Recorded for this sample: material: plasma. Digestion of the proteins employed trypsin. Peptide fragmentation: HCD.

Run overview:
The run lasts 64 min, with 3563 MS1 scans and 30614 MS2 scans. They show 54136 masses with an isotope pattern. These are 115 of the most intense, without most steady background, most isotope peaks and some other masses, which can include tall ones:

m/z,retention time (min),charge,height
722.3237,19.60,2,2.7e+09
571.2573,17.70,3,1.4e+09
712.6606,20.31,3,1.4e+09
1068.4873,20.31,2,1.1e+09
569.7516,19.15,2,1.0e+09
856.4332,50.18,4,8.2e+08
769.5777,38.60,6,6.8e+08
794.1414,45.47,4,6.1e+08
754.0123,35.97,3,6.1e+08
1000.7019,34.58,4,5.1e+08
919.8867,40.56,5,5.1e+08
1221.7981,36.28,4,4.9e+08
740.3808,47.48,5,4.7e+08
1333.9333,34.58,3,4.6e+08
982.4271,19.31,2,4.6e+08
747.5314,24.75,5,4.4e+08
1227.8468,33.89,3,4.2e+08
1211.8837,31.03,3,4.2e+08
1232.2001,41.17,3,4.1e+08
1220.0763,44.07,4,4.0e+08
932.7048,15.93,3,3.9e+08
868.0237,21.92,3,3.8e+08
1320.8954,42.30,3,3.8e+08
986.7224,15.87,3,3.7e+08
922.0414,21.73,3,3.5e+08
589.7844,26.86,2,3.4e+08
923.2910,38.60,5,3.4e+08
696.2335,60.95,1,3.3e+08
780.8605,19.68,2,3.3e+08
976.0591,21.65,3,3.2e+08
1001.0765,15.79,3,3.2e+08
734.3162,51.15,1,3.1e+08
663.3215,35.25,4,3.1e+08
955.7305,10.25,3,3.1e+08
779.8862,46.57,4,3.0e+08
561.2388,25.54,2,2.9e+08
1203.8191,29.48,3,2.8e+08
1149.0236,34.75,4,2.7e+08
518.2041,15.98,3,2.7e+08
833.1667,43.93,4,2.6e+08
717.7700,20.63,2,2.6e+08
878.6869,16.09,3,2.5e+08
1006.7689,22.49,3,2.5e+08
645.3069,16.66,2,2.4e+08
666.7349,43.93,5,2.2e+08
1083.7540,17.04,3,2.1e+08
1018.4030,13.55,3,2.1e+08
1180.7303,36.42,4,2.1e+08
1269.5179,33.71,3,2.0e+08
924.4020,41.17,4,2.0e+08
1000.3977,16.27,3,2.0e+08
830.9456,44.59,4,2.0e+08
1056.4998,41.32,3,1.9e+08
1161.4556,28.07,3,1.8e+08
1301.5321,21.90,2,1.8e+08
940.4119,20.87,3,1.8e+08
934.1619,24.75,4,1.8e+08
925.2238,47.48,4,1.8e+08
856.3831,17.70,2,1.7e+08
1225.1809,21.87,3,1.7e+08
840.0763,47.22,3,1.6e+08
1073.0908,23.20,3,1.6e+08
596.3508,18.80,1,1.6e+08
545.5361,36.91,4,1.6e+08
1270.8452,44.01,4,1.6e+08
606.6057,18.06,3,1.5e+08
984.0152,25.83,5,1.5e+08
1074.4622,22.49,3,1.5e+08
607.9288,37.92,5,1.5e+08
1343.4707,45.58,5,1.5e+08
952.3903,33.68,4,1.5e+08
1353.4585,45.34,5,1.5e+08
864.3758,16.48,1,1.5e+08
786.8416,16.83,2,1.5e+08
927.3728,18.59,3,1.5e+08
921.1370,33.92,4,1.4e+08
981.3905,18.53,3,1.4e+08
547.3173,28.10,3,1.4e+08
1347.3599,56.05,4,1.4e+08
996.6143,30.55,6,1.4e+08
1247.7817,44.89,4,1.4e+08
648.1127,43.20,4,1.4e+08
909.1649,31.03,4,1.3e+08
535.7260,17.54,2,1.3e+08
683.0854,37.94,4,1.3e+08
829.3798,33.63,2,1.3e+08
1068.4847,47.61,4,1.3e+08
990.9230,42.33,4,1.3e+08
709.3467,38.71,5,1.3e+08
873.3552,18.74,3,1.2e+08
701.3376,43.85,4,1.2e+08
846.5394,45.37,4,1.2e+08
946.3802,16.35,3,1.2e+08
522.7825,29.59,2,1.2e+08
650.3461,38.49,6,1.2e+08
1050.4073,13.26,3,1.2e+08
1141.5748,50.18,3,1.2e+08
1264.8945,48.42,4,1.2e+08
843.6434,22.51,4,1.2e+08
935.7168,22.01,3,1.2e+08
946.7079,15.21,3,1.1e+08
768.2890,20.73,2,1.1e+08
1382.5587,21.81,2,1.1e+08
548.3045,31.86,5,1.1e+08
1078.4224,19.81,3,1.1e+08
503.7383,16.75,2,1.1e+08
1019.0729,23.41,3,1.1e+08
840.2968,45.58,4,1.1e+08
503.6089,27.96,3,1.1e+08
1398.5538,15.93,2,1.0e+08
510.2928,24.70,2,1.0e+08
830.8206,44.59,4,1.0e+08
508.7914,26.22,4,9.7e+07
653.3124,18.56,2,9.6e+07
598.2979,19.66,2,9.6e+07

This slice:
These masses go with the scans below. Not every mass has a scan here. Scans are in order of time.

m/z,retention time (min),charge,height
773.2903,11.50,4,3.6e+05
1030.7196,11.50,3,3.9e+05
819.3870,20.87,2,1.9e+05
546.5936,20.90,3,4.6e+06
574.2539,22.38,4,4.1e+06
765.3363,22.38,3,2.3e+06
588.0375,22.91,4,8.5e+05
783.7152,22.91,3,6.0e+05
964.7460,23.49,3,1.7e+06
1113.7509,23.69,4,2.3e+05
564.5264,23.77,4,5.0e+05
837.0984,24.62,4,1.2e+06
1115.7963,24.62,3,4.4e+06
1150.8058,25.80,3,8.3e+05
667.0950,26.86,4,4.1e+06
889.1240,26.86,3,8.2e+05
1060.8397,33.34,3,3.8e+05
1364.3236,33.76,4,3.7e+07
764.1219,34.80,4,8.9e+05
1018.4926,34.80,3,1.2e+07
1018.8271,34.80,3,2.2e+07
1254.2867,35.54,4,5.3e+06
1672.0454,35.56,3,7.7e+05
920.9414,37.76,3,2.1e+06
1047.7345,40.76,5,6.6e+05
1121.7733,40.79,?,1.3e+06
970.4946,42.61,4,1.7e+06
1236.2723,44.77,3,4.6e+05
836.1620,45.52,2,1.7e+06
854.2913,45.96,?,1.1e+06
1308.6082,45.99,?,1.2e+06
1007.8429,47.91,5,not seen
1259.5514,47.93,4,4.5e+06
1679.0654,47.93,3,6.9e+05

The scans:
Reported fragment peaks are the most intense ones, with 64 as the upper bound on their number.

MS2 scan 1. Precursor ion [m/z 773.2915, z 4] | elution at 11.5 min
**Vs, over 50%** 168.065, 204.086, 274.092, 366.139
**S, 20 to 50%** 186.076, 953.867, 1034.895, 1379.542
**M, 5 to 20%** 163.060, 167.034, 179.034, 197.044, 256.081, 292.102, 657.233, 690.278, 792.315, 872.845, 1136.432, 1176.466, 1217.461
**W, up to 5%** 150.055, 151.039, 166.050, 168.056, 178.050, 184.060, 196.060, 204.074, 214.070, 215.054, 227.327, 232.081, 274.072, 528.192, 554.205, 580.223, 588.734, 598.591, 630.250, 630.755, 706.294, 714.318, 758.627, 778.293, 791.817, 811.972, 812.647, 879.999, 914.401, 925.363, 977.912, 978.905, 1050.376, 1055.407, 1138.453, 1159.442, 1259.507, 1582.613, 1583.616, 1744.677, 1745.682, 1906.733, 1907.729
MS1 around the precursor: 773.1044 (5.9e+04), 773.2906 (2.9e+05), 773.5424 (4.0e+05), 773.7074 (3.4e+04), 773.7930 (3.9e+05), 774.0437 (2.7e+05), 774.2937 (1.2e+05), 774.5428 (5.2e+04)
Fragment assignments:
oxonium HexNAc-2H2O	168.065
oxonium HexNAc-H2O	186.076
oxonium HexNAc	204.086
oxonium NeuAc-H2O	274.092
oxonium NeuAc	292.102
oxonium HexHexNAc	366.139
oxonium Hex2HexNAc	528.192
y4	554.205
Y0 2+	588.734
oxonium HexHexNAcNeuAc	657.233
Y1 2+	690.278
y6	778.293
Y2 2+	791.817
Y2 2+ isotope	792.315
Y3 2+	872.845
y7	925.363
Y4 2+	953.867
Y5 2+	1034.895
Y0	1176.466
Y1	1379.542
Y2	1582.613
Y2 isotope	1583.616
Y3	1744.677
Y3 isotope	1745.682
Y4	1906.733
Y4 isotope	1907.729
Candidates:
* HN[Glycan:HexNAc4Hex5NeuAc1]FSHC[Carbamidomethyl]C[Carbamidomethyl]SK	0.90

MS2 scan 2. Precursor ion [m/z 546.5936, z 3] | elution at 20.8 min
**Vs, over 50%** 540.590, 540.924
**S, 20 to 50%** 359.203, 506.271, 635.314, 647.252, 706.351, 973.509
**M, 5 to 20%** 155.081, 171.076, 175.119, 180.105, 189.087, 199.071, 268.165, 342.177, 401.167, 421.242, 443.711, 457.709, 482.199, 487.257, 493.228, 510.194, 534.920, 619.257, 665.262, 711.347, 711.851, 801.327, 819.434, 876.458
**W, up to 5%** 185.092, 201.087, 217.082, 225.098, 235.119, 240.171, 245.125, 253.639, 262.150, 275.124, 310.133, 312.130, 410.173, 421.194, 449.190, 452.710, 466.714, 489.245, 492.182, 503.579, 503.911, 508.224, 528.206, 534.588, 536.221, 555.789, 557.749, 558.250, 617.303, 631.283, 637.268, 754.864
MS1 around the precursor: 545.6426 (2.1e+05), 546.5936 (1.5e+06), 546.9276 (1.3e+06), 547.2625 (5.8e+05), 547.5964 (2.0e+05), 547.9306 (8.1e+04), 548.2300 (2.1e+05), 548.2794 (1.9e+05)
Fragment assignments:
internal-PG	155.081
y1	175.119
y3 2+	180.105
internal-PS	185.092
a2	189.087
b2-H2O	199.071
internal-AE	201.087
b2	217.082
internal-SH	225.098
internal-HP	235.119
y2-NH3	245.125
y4 2+	253.639
y2	262.150
internal-PGI	268.165
internal-HH	275.124
internal-SSH	312.130
y3-NH3	342.177
y3	359.203
b8-H2O 2+	401.167
b8 2+	410.173
internal-SSHH	449.190
b9-H2O 2+	457.709
b9 2+	466.714
y9 2+	487.257
y4-NH3	489.245
b10-H2O 2+	493.228
y14 3+	503.579
y14 3+ isotope	503.911
y4	506.271
b5-H2O	510.194
b5	528.206
precursor-H2O 3+	540.590
precursor-H2O 3+ isotope	540.924
y10 2+	555.789
b11-H2O 2+	557.749
b11-H2O 2+ isotope	558.250
y5-H2O	617.303
b12-H2O 2+	631.283
y5	635.314
a6	637.268
b6-H2O	647.252
b6	665.262
y6	706.351
y13 2+	711.347
y13 2+ isotope	711.851
y14 2+	754.864
b8-H2O	801.327
y7	819.434
y8	876.458
y9	973.509
Candidates:
* ESSSHHPGIAEFPSR	0.99

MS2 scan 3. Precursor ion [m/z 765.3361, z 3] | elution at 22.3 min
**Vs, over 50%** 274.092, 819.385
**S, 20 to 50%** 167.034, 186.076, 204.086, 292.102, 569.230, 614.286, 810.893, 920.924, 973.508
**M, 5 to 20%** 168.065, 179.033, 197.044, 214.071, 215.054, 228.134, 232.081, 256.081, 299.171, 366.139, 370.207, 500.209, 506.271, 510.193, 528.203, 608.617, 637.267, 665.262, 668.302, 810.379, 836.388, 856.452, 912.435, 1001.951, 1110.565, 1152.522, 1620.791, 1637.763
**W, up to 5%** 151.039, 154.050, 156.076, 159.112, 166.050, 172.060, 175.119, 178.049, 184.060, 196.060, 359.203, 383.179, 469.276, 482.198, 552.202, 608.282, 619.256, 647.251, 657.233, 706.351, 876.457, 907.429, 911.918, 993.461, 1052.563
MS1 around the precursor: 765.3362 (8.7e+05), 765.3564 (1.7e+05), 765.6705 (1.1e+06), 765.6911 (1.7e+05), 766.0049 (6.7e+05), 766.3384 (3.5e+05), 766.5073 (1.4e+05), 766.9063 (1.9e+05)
Fragment assignments:
oxonium HexNAc-2H2O	168.065
y1	175.119
oxonium HexNAc-H2O	186.076
oxonium HexNAc	204.086
oxonium NeuAc-H2O	274.092
oxonium NeuAc	292.102
y3	359.203
oxonium HexHexNAc	366.139
a5	500.209
y4	506.271
b5-H2O	510.193
b5	528.203
Y1 3+	614.286
a6	637.267
b6-H2O	647.251
oxonium HexHexNAcNeuAc	657.233
b6	665.262
y6	706.351
Y0 2+	819.385
y8	876.457
Y1 2+	920.924
y9	973.508
y10	1110.565
Y0	1637.763
Candidates:
* ESSSHHPGIAEFPSR plus O-linked sugar of composition HexNAc1Hex1NeuAc1 (+656.228 Da), site not determined	0.90

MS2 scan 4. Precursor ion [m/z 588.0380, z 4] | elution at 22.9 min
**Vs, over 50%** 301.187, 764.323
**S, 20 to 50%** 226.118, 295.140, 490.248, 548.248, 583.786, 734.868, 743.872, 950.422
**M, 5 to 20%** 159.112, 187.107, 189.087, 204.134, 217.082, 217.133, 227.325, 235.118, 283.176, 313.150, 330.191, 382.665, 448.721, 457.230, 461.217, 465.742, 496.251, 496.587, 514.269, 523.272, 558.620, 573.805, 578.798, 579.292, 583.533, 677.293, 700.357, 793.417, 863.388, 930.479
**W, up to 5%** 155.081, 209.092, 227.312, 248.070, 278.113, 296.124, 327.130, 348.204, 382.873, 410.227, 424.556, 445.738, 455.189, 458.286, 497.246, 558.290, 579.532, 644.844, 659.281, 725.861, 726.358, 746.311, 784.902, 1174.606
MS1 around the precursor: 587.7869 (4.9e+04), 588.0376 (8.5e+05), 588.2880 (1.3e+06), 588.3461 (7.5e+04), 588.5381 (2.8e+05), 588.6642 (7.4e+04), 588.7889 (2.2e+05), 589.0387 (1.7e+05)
Fragment assignments:
internal-PG	155.081
y2-NH3	187.107
internal-SE-CO	189.087
y2	204.134
internal-SE	217.082
internal-QP	226.118
b2	235.118
internal-SC[Carbamidomethyl]	248.070
y3-H2O	283.176
internal-PQS-H2O	295.140
y3	301.187
internal-PQS	313.150
internal-PDN	327.130
b3-H2O	330.191
b3	348.204
y7 2+	382.665
b11 3+	424.556
internal-PDNQ	455.189
b8-NH3 2+	457.230
b4-H2O	458.286
y4	461.217
b8 2+	465.742
b13 3+	496.251
b9 2+	514.269
y5	548.248
b15 3+	558.290
b15 3+ isotope	558.620
b10-H2O 2+	578.798
b10-NH3 2+	579.292
precursor-H2O 4+	583.533
precursor-NH3 4+	583.786
y6-H2O	659.281
y6	677.293
b12 2+	700.357
b13-H2O 2+	734.868
b13 2+	743.872
y7-H2O	746.311
y7	764.323
b14-NH3 2+	784.902
b14 2+	793.417
y8	863.388
b8	930.479
y9	950.422
b10	1174.606
Candidates:
* HPLKPDNQPFPQSVSESC[Carbamidomethyl]PGK	0.99

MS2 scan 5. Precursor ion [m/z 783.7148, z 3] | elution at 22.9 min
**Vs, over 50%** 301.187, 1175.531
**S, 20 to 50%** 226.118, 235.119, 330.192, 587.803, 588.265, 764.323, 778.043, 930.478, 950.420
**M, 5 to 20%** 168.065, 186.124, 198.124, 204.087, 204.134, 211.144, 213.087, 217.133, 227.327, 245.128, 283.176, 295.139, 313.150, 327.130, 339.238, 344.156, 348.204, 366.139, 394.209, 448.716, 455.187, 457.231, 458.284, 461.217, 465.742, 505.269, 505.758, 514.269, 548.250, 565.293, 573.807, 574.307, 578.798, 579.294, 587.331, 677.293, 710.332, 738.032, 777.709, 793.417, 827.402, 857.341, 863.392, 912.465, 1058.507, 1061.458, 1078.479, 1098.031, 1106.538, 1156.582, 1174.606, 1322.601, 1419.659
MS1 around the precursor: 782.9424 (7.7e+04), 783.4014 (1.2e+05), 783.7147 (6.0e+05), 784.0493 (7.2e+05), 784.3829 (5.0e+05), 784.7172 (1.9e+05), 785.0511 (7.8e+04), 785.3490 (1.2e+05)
Same neutral mass as scan 4, in a different charge state and at about the same time. Recurring here: scan 4's y2, y3, y4, y5, y6, y7, y8 and y9.
Fragment assignments:
y2-H2O	186.124
internal-QP-CO	198.124
y2	204.134
internal-PL	211.144
internal-PD	213.087
internal-PF-CO	217.133
internal-QP	226.118
b2	235.119
internal-PF	245.128
y3-H2O	283.176
internal-PQS-H2O	295.139
y3	301.187
internal-PQS	313.150
internal-PDN	327.130
b3-H2O	330.192
internal-PLK	339.238
b3	348.204
internal-PDNQ	455.187
b8-NH3 2+	457.231
b4-H2O	458.284
y4	461.217
b8 2+	465.742
b9-H2O 2+	505.269
b9-NH3 2+	505.758
b9 2+	514.269
y5	548.250
b10-H2O 2+	578.798
b10-NH3 2+	579.294
b10 2+	587.803
y11 2+	588.265
y6	677.293
y13 2+	710.332
y20 3+	738.032
y7	764.323
precursor-H2O 3+	777.709
precursor-NH3 3+	778.043
y8	863.392
b8-H2O	912.465
b8	930.478
y9	950.420
y10-NH3	1061.458
y10	1078.479
y20-NH3 2+	1098.031
y20 2+	1106.538
b10-H2O	1156.582
b10	1174.606
y11	1175.531
y12	1322.601
y13	1419.659
Candidates:
* HPLKPDNQPFPQSVSESC[Carbamidomethyl]PGK	0.99

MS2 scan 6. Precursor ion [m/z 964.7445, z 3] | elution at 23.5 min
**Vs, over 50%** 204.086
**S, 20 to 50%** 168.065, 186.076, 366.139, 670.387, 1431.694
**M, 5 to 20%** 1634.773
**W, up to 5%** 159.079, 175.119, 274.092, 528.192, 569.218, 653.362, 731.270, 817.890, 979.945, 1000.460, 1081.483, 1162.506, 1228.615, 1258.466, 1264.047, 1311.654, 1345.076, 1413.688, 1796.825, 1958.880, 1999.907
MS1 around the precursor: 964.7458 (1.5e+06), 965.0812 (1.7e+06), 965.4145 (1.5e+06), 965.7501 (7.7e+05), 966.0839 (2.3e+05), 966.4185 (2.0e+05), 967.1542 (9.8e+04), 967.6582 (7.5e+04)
Fragment assignments:
oxonium HexNAc-2H2O	168.065
y1	175.119
oxonium HexNAc-H2O	186.076
oxonium HexNAc	204.086
oxonium HexHexNAc	366.139
oxonium Hex2HexNAc	528.192
y6-NH3	653.362
y6	670.387
Y2 2+	817.890
Y4 2+	979.945
Y0	1228.615
Y1	1431.694
Y2	1634.773
Y3	1796.825
Y4	1958.880
Candidates:
* EN[Glycan:HexNAc5Hex4]ISDPTSPLR	0.90

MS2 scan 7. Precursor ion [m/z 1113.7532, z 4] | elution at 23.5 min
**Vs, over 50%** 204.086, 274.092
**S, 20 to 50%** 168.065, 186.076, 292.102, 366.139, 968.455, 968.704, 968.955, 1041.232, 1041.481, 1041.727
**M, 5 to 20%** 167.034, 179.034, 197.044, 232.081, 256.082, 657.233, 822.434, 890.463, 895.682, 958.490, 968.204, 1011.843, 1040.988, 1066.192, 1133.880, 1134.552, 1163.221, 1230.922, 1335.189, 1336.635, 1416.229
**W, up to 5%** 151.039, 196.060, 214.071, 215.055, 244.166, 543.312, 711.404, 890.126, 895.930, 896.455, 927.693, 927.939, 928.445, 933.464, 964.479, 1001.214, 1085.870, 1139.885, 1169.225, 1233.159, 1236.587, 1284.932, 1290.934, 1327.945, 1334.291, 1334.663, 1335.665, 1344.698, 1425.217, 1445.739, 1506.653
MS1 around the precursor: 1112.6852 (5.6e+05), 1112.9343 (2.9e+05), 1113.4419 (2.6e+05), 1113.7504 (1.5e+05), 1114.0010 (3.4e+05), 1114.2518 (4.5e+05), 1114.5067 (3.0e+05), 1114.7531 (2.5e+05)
Fragment assignments: no assignments
Candidates: none found

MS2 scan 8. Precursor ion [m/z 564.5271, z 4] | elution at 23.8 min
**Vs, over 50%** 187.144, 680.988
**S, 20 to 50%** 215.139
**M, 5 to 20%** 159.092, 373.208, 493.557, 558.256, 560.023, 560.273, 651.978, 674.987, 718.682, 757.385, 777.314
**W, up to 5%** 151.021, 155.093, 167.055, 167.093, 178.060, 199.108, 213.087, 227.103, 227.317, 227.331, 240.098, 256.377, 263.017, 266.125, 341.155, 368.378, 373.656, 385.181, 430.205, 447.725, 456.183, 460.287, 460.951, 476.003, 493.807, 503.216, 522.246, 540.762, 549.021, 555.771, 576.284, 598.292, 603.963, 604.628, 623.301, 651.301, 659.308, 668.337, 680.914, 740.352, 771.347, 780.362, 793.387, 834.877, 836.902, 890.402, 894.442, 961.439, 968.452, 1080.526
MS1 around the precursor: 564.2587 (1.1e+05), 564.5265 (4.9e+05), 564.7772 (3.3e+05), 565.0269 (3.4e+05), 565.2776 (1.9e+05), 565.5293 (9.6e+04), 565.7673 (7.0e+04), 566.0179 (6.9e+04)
Fragment assignments:
imm(W)	159.092
a2	187.144
internal-PE-CO	199.108
b2	215.139
internal-PE	227.103
internal-HQ	266.125
y3	373.208
internal-QQQ	385.181
y7 2+	447.725
y8 2+	540.762
precursor-H2O 4+	560.023
precursor-NH3 4+	560.273
y9 2+	576.284
y15 3+	603.963
y17 3+	651.978
y11 2+	668.337
y18 3+	680.988
y19 3+	718.682
y6-NH3	740.352
y6	757.385
y13 2+	793.387
y14 2+	836.902
y7	894.442
y17-H2O 2+	968.452
y8	1080.526
Candidates:
* TLSSGHSSYAIAWHQQQPEK	0.99

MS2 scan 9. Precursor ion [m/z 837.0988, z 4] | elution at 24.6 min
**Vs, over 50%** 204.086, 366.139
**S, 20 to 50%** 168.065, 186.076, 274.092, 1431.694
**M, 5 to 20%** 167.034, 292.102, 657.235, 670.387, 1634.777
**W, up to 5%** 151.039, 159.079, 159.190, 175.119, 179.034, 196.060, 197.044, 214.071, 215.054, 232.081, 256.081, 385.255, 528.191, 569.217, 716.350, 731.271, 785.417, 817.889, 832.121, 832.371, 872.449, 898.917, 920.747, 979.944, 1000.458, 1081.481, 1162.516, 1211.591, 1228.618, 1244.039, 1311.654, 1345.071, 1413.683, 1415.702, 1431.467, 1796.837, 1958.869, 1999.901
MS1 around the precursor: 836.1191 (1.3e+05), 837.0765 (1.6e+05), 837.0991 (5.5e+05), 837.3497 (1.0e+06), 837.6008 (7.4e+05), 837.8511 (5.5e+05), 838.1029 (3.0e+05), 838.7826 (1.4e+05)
Fragment assignments:
oxonium HexNAc-2H2O	168.065
y1	175.119
oxonium HexNAc-H2O	186.076
oxonium HexNAc	204.086
oxonium NeuAc-H2O	274.092
oxonium NeuAc	292.102
oxonium HexHexNAc	366.139
y3	385.255
oxonium Hex2HexNAc	528.191
oxonium HexHexNAcNeuAc	657.235
y6	670.387
Y1 2+	716.350
y7	785.417
Y2 2+	817.889
y8	872.449
Y3 2+	898.917
Y4 2+	979.944
Y0	1228.618
Y1	1431.694
Y2	1634.777
Y3	1796.837
Y4	1958.869
Candidates:
* EN[Glycan:HexNAc5Hex5NeuAc1]ISDPTSPLR	0.90

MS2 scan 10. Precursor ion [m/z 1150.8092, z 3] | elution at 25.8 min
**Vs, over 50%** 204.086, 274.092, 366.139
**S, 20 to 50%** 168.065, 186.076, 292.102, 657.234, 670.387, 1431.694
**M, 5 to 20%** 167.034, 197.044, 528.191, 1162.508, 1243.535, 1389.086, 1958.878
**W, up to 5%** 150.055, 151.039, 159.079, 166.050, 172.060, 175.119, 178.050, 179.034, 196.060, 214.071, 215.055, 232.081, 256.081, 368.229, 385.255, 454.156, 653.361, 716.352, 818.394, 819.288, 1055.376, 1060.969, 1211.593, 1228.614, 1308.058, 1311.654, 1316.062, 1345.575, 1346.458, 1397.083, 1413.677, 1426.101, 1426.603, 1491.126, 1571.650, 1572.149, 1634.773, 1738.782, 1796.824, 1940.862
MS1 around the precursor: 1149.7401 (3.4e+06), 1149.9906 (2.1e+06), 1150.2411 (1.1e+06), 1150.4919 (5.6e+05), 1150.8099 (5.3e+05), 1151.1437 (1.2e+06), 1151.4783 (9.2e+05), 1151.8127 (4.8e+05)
Fragment assignments:
oxonium HexNAc-2H2O	168.065
y1	175.119
oxonium HexNAc-H2O	186.076
oxonium HexNAc	204.086
oxonium NeuAc-H2O	274.092
oxonium NeuAc	292.102
oxonium HexHexNAc	366.139
y3-NH3	368.229
y3	385.255
oxonium Hex2HexNAc	528.191
y6-NH3	653.361
oxonium HexHexNAcNeuAc	657.234
y6	670.387
Y1 2+	716.352
Y5 2+	1060.969
Y0	1228.614
Y1	1431.694
Y2	1634.773
Y3	1796.824
Y4	1958.878
Candidates:
* ENISDPTSPLR, glycosylated (about 2222 Da of glycan, composition uncertain)	0.90

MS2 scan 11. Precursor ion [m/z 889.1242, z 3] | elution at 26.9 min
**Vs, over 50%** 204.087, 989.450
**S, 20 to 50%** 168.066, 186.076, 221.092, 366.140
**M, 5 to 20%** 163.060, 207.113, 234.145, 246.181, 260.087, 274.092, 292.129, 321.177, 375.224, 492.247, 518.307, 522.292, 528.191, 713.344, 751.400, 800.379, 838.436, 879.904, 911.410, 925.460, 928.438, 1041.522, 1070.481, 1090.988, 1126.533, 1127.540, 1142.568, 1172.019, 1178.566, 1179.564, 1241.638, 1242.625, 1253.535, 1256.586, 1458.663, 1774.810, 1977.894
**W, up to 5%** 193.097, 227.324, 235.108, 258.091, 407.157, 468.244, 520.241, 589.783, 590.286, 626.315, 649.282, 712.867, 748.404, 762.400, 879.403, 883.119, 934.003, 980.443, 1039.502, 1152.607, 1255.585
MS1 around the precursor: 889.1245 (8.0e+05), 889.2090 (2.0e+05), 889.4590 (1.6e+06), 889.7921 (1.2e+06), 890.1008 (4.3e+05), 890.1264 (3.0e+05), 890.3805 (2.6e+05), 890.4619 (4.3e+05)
Fragment assignments:
a2	193.097
b2	221.092
y2	234.145
b3	292.129
y3	321.177
y4	468.244
y6	626.315
b14 2+	712.867
y7	713.344
b15 2+	762.400
y8	800.379
precursor-H2O 3+	883.119
y9-NH3	911.410
y9	928.438
y10	1041.522
y11	1142.568
y12	1241.638
Candidates:
* YGAATFTRTGKAAQVTIQSSGTFSSK	0.90

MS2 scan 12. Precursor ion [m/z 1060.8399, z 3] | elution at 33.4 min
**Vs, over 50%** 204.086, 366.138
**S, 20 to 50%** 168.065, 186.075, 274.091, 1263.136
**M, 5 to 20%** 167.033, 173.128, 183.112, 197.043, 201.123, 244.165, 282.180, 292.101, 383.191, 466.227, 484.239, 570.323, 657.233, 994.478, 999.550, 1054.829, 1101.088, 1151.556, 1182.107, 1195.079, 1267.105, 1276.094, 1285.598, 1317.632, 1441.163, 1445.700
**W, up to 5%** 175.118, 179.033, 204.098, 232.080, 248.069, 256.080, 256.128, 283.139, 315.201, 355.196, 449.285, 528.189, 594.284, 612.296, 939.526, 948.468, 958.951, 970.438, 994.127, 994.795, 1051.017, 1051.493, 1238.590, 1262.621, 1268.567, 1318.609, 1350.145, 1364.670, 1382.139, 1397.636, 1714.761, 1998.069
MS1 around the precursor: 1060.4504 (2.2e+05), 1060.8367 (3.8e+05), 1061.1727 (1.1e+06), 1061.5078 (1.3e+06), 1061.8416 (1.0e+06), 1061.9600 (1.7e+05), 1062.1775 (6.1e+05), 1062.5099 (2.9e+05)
Fragment assignments:
a2	173.128
b2-H2O	183.112
b2	201.123
y2	244.165
y3	315.201
y6	570.323
y9	939.526
y27 3+	994.127
y17 2+	994.478
y18 2+	1051.017
precursor-H2O 3+	1054.829
y20 2+	1151.556
y21 2+	1195.079
y22 2+	1238.590
y23 2+	1267.105
Candidates:
* VTISC[Carbamidomethyl]SGSSSNIGSNYVYW[Oxidation]YQQLPGTAPK	0.35

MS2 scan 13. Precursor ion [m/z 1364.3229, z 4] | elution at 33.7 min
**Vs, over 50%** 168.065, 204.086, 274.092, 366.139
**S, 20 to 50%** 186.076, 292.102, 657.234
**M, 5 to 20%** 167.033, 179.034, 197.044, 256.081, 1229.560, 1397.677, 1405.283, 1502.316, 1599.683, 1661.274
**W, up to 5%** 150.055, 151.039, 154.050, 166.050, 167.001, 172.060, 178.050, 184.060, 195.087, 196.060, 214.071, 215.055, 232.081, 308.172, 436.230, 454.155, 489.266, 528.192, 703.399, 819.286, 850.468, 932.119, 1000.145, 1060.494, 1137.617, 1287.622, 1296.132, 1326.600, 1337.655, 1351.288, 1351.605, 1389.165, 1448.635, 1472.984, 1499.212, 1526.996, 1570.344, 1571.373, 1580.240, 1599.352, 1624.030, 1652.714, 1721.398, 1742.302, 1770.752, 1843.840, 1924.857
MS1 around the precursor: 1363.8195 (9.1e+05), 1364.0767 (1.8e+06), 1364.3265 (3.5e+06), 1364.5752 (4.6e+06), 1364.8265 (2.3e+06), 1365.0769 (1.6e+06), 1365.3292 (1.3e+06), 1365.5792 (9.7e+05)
Fragment assignments: no assignments
Candidates: unidentified

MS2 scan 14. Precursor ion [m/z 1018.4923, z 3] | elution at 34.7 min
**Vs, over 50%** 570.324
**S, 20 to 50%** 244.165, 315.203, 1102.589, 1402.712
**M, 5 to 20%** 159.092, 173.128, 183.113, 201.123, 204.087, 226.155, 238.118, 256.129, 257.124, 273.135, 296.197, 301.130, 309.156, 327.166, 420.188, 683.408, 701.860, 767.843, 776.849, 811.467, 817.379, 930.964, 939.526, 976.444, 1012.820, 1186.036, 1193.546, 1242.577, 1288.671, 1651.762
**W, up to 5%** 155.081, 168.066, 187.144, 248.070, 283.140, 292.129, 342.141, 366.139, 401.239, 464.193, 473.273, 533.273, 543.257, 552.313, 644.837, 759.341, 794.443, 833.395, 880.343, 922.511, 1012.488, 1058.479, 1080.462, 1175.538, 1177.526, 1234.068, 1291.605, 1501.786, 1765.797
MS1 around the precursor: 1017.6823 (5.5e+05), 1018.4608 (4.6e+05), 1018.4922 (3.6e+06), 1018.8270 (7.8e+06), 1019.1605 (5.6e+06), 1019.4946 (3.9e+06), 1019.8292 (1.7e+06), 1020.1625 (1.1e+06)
Fragment assignments:
internal-PG	155.081
imm(W)	159.092
a2	173.128
b2-H2O	183.113
b2	201.123
y2-H2O	226.155
internal-PGT-H2O	238.118
y2	244.165
internal-SC[Carbamidomethyl]	248.070
internal-PGT	256.129
internal-QQ	257.124
internal-NW-CO	273.135
internal-YQ	292.129
b3-H2O	296.197
internal-NW	301.130
y3	315.203
internal-PGTA	327.166
b4	401.239
internal-YQQ	420.188
internal-NWY	464.193
y5	473.273
internal-YQQL	533.273
b5-H2O	543.257
y6-H2O	552.313
y6	570.324
y11 2+	644.837
y7	683.408
y12 2+	701.860
y8-NH3	794.443
y8	811.467
y17 2+	930.964
y9	939.526
precursor-H2O 3+	1012.488
precursor-NH3 3+	1012.820
b11	1080.462
y10	1102.589
b12-H2O	1175.538
b12	1193.546
y11	1288.671
y12	1402.712
y13	1501.786
b17	1651.762
b18	1765.797
Candidates:
* VTISC[Carbamidomethyl]SGSSSNIGSNTVNWYQQLPGTAPK	0.99

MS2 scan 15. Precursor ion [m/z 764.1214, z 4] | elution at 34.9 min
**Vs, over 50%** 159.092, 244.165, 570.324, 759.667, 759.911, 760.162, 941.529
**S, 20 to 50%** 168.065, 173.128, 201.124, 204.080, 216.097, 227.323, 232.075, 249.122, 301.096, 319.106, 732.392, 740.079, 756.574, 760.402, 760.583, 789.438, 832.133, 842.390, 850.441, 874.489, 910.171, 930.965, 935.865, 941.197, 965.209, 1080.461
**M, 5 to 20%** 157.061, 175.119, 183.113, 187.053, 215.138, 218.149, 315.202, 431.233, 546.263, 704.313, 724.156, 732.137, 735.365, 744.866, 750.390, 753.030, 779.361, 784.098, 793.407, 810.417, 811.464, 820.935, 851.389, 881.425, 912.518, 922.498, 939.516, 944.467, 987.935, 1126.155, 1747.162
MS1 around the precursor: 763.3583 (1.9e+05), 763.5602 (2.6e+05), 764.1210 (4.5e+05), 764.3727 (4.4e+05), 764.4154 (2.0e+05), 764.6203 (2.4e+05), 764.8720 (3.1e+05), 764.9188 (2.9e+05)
Same neutral mass as scan 14, at another charge and at about the same time. Shared peaks include that scan's b2, b11, y2, y3, y6, y8 and y17 2+.
Fragment assignments:
imm(W)	159.092
a2	173.128
b2-H2O	183.113
b2	201.124
y2	244.165
y3	315.202
y6	570.324
y14-NH3 2+	793.407
y8	811.464
y9-NH3	922.498
y17 2+	930.965
b11	1080.461
Candidates:
* VTISC[Carbamidomethyl]SGSSSNIGSNTVNWYQQLPGTAPK	0.90

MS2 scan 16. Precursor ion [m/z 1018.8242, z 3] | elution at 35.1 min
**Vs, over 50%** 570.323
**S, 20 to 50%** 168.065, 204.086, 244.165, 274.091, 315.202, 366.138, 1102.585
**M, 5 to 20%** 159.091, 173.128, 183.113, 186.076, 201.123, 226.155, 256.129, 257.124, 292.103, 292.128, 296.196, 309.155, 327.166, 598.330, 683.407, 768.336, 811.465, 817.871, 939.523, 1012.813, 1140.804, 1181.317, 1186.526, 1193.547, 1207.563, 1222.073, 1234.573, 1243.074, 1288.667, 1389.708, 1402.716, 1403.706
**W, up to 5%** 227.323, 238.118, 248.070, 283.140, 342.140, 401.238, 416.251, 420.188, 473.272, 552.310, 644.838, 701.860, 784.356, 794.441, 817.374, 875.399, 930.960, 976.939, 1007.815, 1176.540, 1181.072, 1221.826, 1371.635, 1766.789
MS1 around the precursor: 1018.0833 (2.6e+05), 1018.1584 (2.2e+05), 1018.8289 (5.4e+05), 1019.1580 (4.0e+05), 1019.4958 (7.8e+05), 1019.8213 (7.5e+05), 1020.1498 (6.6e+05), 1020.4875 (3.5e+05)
Fragment assignments:
imm(W)	159.091
a2	173.128
b2-H2O	183.113
b2	201.123
y2-H2O	226.155
internal-PGT-H2O	238.118
y2	244.165
internal-SC[Carbamidomethyl]	248.070
internal-PGT	256.129
internal-QQ	257.124
internal-YQ	292.128
b3-H2O	296.196
y3	315.202
internal-PGTA	327.166
b4	401.238
y4	416.251
internal-YQQ	420.188
y5	473.272
y6-H2O	552.310
y6	570.323
y11 2+	644.838
y7	683.407
y12 2+	701.860
y8-NH3	794.441
y8	811.465
y9	939.523
precursor-H2O 3+	1012.813
y10	1102.585
b12	1193.547
y11	1288.667
y12	1402.716
b18	1766.789
Candidates:
* VTISC[Carbamidomethyl]SGSSSNIGSN[Deamidated]TVNWYQQLPGTAPK	0.50
* VTISC[Carbamidomethyl]SGSSSNIGSNTVN[Deamidated]WYQQLPGTAPK	0.25
* VTISC[Carbamidomethyl]SGSSSNIGSNTVNWYQQLPGTAPK with an M+1 precursor	0.10
* VTISC[Carbamidomethyl]SGSSSN[Deamidated]IGSNTVNWYQQLPGTAPK	0.10

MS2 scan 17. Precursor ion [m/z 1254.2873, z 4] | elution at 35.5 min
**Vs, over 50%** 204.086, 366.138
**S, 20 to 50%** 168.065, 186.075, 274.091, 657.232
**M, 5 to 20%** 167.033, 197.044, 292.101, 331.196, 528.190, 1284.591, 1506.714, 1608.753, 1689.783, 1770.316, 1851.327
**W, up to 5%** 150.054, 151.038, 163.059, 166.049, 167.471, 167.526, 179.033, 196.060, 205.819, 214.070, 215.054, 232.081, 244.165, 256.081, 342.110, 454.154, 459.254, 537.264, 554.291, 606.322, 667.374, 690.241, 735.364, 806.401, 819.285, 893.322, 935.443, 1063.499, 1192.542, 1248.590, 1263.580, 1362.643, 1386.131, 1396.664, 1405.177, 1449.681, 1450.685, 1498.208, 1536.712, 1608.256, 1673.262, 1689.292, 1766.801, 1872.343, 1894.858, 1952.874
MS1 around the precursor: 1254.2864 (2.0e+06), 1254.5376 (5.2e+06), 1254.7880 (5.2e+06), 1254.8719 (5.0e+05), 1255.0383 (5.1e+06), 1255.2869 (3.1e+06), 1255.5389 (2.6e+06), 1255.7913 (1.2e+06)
Fragment assignments:
oxonium HexNAc-2H2O	168.065
oxonium HexNAc-H2O	186.075
oxonium HexNAc	204.086
y2	244.165
oxonium NeuAc-H2O	274.091
oxonium NeuAc	292.101
y3	331.196
oxonium HexHexNAc	366.138
y4	459.254
oxonium Hex2HexNAc	528.190
b5-NH3	537.264
b5	554.291
y5	606.322
oxonium HexHexNAcNeuAc	657.232
b6	667.374
y6	735.364
y7	806.401
y8	935.443
y9	1063.499
y10	1192.542
y11	1263.580
y12	1362.643
Y0 2+	1405.177
y13	1449.681
y13 isotope	1450.685
Y1 2+	1506.714
y14	1536.712
Y2 2+	1608.256
Y2 2+ isotope	1608.753
Y3 2+	1689.292
Y3 2+ isotope	1689.783
y16	1766.801
Y4 2+	1770.316
Y5 2+	1851.327
y17	1894.858
Candidates:
* LPTQN[Glycan:HexNAc4Hex5NeuAc2]ITFQTESSVAEQEAEFQSPK	0.90

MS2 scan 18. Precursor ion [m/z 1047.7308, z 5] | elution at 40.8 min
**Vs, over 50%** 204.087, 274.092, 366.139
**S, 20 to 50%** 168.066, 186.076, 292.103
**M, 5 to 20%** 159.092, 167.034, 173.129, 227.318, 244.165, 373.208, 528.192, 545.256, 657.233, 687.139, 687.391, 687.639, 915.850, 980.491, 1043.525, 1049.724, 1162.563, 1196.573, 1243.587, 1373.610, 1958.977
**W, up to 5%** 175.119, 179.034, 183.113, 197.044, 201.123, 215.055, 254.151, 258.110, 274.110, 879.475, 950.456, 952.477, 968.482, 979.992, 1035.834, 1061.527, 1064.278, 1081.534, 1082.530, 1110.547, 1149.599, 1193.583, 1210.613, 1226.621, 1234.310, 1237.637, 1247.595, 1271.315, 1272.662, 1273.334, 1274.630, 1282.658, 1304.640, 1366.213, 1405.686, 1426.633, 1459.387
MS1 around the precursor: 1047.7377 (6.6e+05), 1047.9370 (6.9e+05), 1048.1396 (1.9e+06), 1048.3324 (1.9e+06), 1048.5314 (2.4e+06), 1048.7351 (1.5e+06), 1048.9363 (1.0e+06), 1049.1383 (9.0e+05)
Fragment assignments: no assignments
Candidates: unassigned

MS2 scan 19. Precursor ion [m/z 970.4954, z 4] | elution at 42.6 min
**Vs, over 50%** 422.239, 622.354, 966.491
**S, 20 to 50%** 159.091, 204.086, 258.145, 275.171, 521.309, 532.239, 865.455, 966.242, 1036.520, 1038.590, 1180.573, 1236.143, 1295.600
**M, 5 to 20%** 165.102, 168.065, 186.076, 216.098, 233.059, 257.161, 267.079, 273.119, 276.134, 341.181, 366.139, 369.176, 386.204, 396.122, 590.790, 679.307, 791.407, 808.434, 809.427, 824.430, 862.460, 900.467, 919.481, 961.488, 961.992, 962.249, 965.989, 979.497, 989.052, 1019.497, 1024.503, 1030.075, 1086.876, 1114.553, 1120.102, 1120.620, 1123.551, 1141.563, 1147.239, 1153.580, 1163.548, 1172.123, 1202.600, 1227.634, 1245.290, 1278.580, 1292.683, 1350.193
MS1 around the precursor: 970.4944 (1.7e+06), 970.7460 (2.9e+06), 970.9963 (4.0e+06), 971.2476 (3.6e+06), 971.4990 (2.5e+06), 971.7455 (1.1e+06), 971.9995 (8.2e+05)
Fragment assignments:
imm(W)	159.091
b2	216.098
internal-CE	233.059
y2-H2O	257.161
y2-NH3	258.145
internal-YC	267.079
b3	273.119
y2	275.171
internal-QF	276.134
b4-NH3	369.176
b4	386.204
internal-YCE	396.122
y3	422.239
y4	521.309
b5-NH3	532.239
y11 2+	590.790
y5	622.354
b6-NH3	679.307
b7-H2O	791.407
y6	808.434
b21 3+	824.430
y7	865.455
b23 3+	900.467
b24 3+	919.481
y8-H2O	961.488
precursor-H2O 4+	965.989
precursor-NH3 4+	966.242
precursor-NH3 4+ isotope	966.491
y8	979.497
b17 2+	989.052
y9-NH3	1019.497
b18-NH3 2+	1030.075
y9	1036.520
b18 2+	1038.590
y10	1123.551
y11-NH3	1163.548
y11	1180.573
b21-NH3 2+	1227.634
b21 2+	1236.143
y12-NH3	1278.580
b22 2+	1292.683
y12	1295.600
b23 2+	1350.193
Candidates:
* QSGLYFIKPLKANQQFLVYCEIDGSGNGWTVFQK	0.99

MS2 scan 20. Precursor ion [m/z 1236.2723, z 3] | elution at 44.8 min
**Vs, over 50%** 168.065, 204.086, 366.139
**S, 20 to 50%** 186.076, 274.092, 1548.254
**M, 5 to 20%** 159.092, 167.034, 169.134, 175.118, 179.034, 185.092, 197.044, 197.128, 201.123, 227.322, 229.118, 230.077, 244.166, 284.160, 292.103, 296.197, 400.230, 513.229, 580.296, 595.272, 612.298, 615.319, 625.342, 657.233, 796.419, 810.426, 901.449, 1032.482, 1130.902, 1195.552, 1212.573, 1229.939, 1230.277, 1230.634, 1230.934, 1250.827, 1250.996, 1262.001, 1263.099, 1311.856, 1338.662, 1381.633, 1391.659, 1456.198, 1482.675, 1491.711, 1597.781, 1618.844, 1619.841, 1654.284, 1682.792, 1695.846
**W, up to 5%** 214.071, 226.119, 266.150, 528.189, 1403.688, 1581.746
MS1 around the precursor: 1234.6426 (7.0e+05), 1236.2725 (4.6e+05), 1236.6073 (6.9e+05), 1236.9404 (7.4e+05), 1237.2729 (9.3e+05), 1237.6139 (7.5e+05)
Fragment assignments:
imm(W)	159.092
y1	175.118
b2	230.077
internal-SPV-H2O	266.150
internal-SPV	284.160
internal-PVV	296.197
y3	400.230
b5	513.229
b6-NH3	595.272
b6	612.298
y5	615.319
b8	796.419
y8	901.449
y9	1032.482
y30 3+	1130.902
y10	1195.552
y21 2+	1212.573
precursor-H2O 3+	1230.277
y22 2+	1263.099
y11	1381.633
b25 2+	1403.688
y25 2+	1456.198
y12	1482.675
y26 2+	1491.711
y27 2+	1548.254
y13	1581.746
y28 2+	1597.781
b30 2+	1654.284
y14	1682.792
y30 2+	1695.846
Candidates:
* DNSPVVLAC[Carbamidomethyl]LITGYHPTSVTVTWYMGTQSQPQR	0.99

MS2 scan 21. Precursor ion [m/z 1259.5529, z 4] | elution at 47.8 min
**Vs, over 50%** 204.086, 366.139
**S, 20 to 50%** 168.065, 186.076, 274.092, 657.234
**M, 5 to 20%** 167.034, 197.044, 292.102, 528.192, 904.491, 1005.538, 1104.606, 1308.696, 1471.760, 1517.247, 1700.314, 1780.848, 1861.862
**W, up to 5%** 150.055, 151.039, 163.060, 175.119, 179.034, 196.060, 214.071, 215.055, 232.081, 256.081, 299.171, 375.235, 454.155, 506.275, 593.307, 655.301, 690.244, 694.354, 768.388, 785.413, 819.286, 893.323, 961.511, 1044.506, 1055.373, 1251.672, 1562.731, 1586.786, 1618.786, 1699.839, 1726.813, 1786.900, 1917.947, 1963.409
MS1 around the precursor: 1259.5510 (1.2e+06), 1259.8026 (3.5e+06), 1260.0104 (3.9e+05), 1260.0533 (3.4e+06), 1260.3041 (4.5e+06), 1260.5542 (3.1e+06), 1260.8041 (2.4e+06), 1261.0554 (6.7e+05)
Fragment assignments:
oxonium HexNAc-2H2O	168.065
y1	175.119
oxonium HexNAc-H2O	186.076
oxonium HexNAc	204.086
oxonium NeuAc-H2O	274.092
oxonium NeuAc	292.102
b3	299.171
oxonium HexHexNAc	366.139
y3	375.235
y4	506.275
oxonium Hex2HexNAc	528.192
y5	593.307
b7-NH3	655.301
oxonium HexHexNAcNeuAc	657.234
y6	694.354
b8-NH3	768.388
b8	785.413
y8	904.491
y9	1005.538
b10	1044.506
y10	1104.606
y11	1251.672
y12	1308.696
y13	1471.760
Y1 2+	1517.247
y14	1586.786
Y2 2+	1618.786
b16	1726.813
Y4 2+	1780.848
y16	1786.900
Y5 2+	1861.862
y17	1917.947
Candidates:
* AN[Glycan:HexNAc4Hex5NeuAc2]LSSQALQMSLDYGFVTPLTSMSIR	0.90

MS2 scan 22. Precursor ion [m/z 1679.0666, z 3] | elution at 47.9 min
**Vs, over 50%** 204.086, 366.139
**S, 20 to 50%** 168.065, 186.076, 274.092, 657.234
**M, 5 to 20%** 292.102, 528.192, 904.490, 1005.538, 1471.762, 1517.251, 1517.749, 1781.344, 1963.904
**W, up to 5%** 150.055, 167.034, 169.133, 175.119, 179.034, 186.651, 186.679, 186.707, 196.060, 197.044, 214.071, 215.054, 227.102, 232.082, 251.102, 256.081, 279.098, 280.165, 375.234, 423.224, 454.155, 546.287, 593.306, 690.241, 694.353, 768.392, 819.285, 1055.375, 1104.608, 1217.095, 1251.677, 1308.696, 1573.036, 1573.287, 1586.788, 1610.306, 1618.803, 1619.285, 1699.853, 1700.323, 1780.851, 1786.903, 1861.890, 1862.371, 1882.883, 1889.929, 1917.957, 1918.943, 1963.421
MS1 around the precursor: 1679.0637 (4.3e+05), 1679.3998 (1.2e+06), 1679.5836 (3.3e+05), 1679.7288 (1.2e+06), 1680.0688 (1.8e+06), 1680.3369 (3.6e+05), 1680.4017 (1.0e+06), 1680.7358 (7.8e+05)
Fragment assignments:
oxonium HexNAc-2H2O	168.065
y1	175.119
oxonium HexNAc-H2O	186.076
oxonium HexNAc	204.086
internal-DY-CO	251.102
oxonium NeuAc-H2O	274.092
internal-DY	279.098
oxonium NeuAc	292.102
oxonium HexHexNAc	366.139
y3	375.234
oxonium Hex2HexNAc	528.192
y5	593.306
oxonium HexHexNAcNeuAc	657.234
y6	694.353
b8-NH3	768.392
y8	904.490
y9	1005.538
y10	1104.608
y11	1251.677
y12	1308.696
y13	1471.762
Y1 2+	1517.251
Y1 2+ isotope	1517.749
y14	1586.788
Y4 2+	1780.851
Y4 2+ isotope	1781.344
y16	1786.903
y17	1917.957
Candidates:
* AN[Glycan:HexNAc4Hex5NeuAc2]LSSQALQMSLDYGFVTPLTSMSIR	0.90

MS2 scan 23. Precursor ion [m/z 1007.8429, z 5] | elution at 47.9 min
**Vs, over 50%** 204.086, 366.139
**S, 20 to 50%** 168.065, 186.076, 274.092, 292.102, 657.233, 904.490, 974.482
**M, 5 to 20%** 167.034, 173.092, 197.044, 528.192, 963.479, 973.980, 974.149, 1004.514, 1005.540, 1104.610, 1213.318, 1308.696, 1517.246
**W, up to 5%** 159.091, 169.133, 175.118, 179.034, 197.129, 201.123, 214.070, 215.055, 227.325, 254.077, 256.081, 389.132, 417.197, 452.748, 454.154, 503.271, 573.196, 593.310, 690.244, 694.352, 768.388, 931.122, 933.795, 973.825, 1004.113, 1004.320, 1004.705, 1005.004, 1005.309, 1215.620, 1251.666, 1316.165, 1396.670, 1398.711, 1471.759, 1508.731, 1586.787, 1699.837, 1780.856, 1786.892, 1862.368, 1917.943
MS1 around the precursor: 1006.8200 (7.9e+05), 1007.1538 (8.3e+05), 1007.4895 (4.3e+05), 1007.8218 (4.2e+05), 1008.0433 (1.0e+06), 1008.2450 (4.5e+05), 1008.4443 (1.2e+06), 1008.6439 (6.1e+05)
Fragment assignments:
oxonium HexNAc-2H2O	168.065
y1	175.118
oxonium HexNAc-H2O	186.076
internal-LS	201.123
oxonium HexNAc	204.086
oxonium NeuAc-H2O	274.092
oxonium NeuAc	292.102
oxonium HexHexNAc	366.139
y8 2+	452.748
y9 2+	503.271
oxonium Hex2HexNAc	528.192
y5	593.310
oxonium HexHexNAcNeuAc	657.233
y6	694.352
b8-NH3	768.388
y8	904.490
y9	1005.540
y10	1104.610
y11	1251.666
y12	1308.696
y13	1471.759
Y1 2+	1517.246
y14	1586.787
Y4 2+	1780.856
y16	1786.892
y17	1917.943
Candidates:
* AN[Glycan:HexNAc4Hex5NeuAc2]LSSQALQMSLDYGFVTPLTSMSIR	0.90

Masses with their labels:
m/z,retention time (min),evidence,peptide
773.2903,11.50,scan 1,HN[Glycan:HexNAc4Hex5NeuAc1]FSHC[Carbamidomethyl]C[Carbamidomethyl]SK
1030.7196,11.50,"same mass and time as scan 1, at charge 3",HN[Glycan:HexNAc4Hex5NeuAc1]FSHC[Carbamidomethyl]C[Carbamidomethyl]SK
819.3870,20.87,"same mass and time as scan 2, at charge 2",ESSSHHPGIAEFPSR
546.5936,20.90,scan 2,ESSSHHPGIAEFPSR
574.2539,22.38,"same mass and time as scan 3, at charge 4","ESSSHHPGIAEFPSR plus O-linked sugar of composition HexNAc1Hex1NeuAc1 (+656.228 Da), site not determined"
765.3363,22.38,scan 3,ESSSHHPGIAEFPSR with O-linked sugar of composition HexNAc1Hex1NeuAc1 (+656.228 Da) (unlocalised)
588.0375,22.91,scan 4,HPLKPDNQPFPQSVSESC[Carbamidomethyl]PGK
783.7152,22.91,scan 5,HPLKPDNQPFPQSVSESC[Carbamidomethyl]PGK
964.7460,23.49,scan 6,EN[Glycan:HexNAc5Hex4]ISDPTSPLR
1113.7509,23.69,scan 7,unknown
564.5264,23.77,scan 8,TLSSGHSSYAIAWHQQQPEK
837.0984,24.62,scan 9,EN[Glycan:HexNAc5Hex5NeuAc1]ISDPTSPLR
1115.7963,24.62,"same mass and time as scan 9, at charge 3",EN[Glycan:HexNAc5Hex5NeuAc1]ISDPTSPLR
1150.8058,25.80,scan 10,"ENISDPTSPLR, glycosylated (about 2222 Da of glycan, composition uncertain)"
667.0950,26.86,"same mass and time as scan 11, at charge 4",YGAATFTRTGKAAQVTIQSSGTFSSK
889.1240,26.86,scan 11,YGAATFTRTGKAAQVTIQSSGTFSSK
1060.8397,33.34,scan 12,VTISC[Carbamidomethyl]SGSSSNIGSNYVYW[Oxidation]YQQLPGTAPK (only a guess)
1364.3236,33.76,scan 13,unknown
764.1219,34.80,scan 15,VTISC[Carbamidomethyl]SGSSSNIGSNTVNWYQQLPGTAPK
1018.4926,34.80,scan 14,VTISC[Carbamidomethyl]SGSSSNIGSNTVNWYQQLPGTAPK
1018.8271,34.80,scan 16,VTISC[Carbamidomethyl]SGSSSNIGSN[Deamidated]TVNWYQQLPGTAPK (modification uncertain)
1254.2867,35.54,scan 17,LPTQN[Glycan:HexNAc4Hex5NeuAc2]ITFQTESSVAEQEAEFQSPK
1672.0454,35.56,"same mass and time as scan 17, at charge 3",LPTQN[Glycan:HexNAc4Hex5NeuAc2]ITFQTESSVAEQEAEFQSPK
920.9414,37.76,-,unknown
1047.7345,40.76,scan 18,unknown
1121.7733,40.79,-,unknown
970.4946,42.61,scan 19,QSGLYFIKPLKANQQFLVYCEIDGSGNGWTVFQK
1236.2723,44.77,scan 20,DNSPVVLAC[Carbamidomethyl]LITGYHPTSVTVTWYMGTQSQPQR
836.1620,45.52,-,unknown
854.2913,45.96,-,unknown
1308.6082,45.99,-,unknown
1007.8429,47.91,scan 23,AN[Glycan:HexNAc4Hex5NeuAc2]LSSQALQMSLDYGFVTPLTSMSIR
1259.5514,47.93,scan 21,AN[Glycan:HexNAc4Hex5NeuAc2]LSSQALQMSLDYGFVTPLTSMSIR
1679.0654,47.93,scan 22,AN[Glycan:HexNAc4Hex5NeuAc2]LSSQALQMSLDYGFVTPLTSMSIR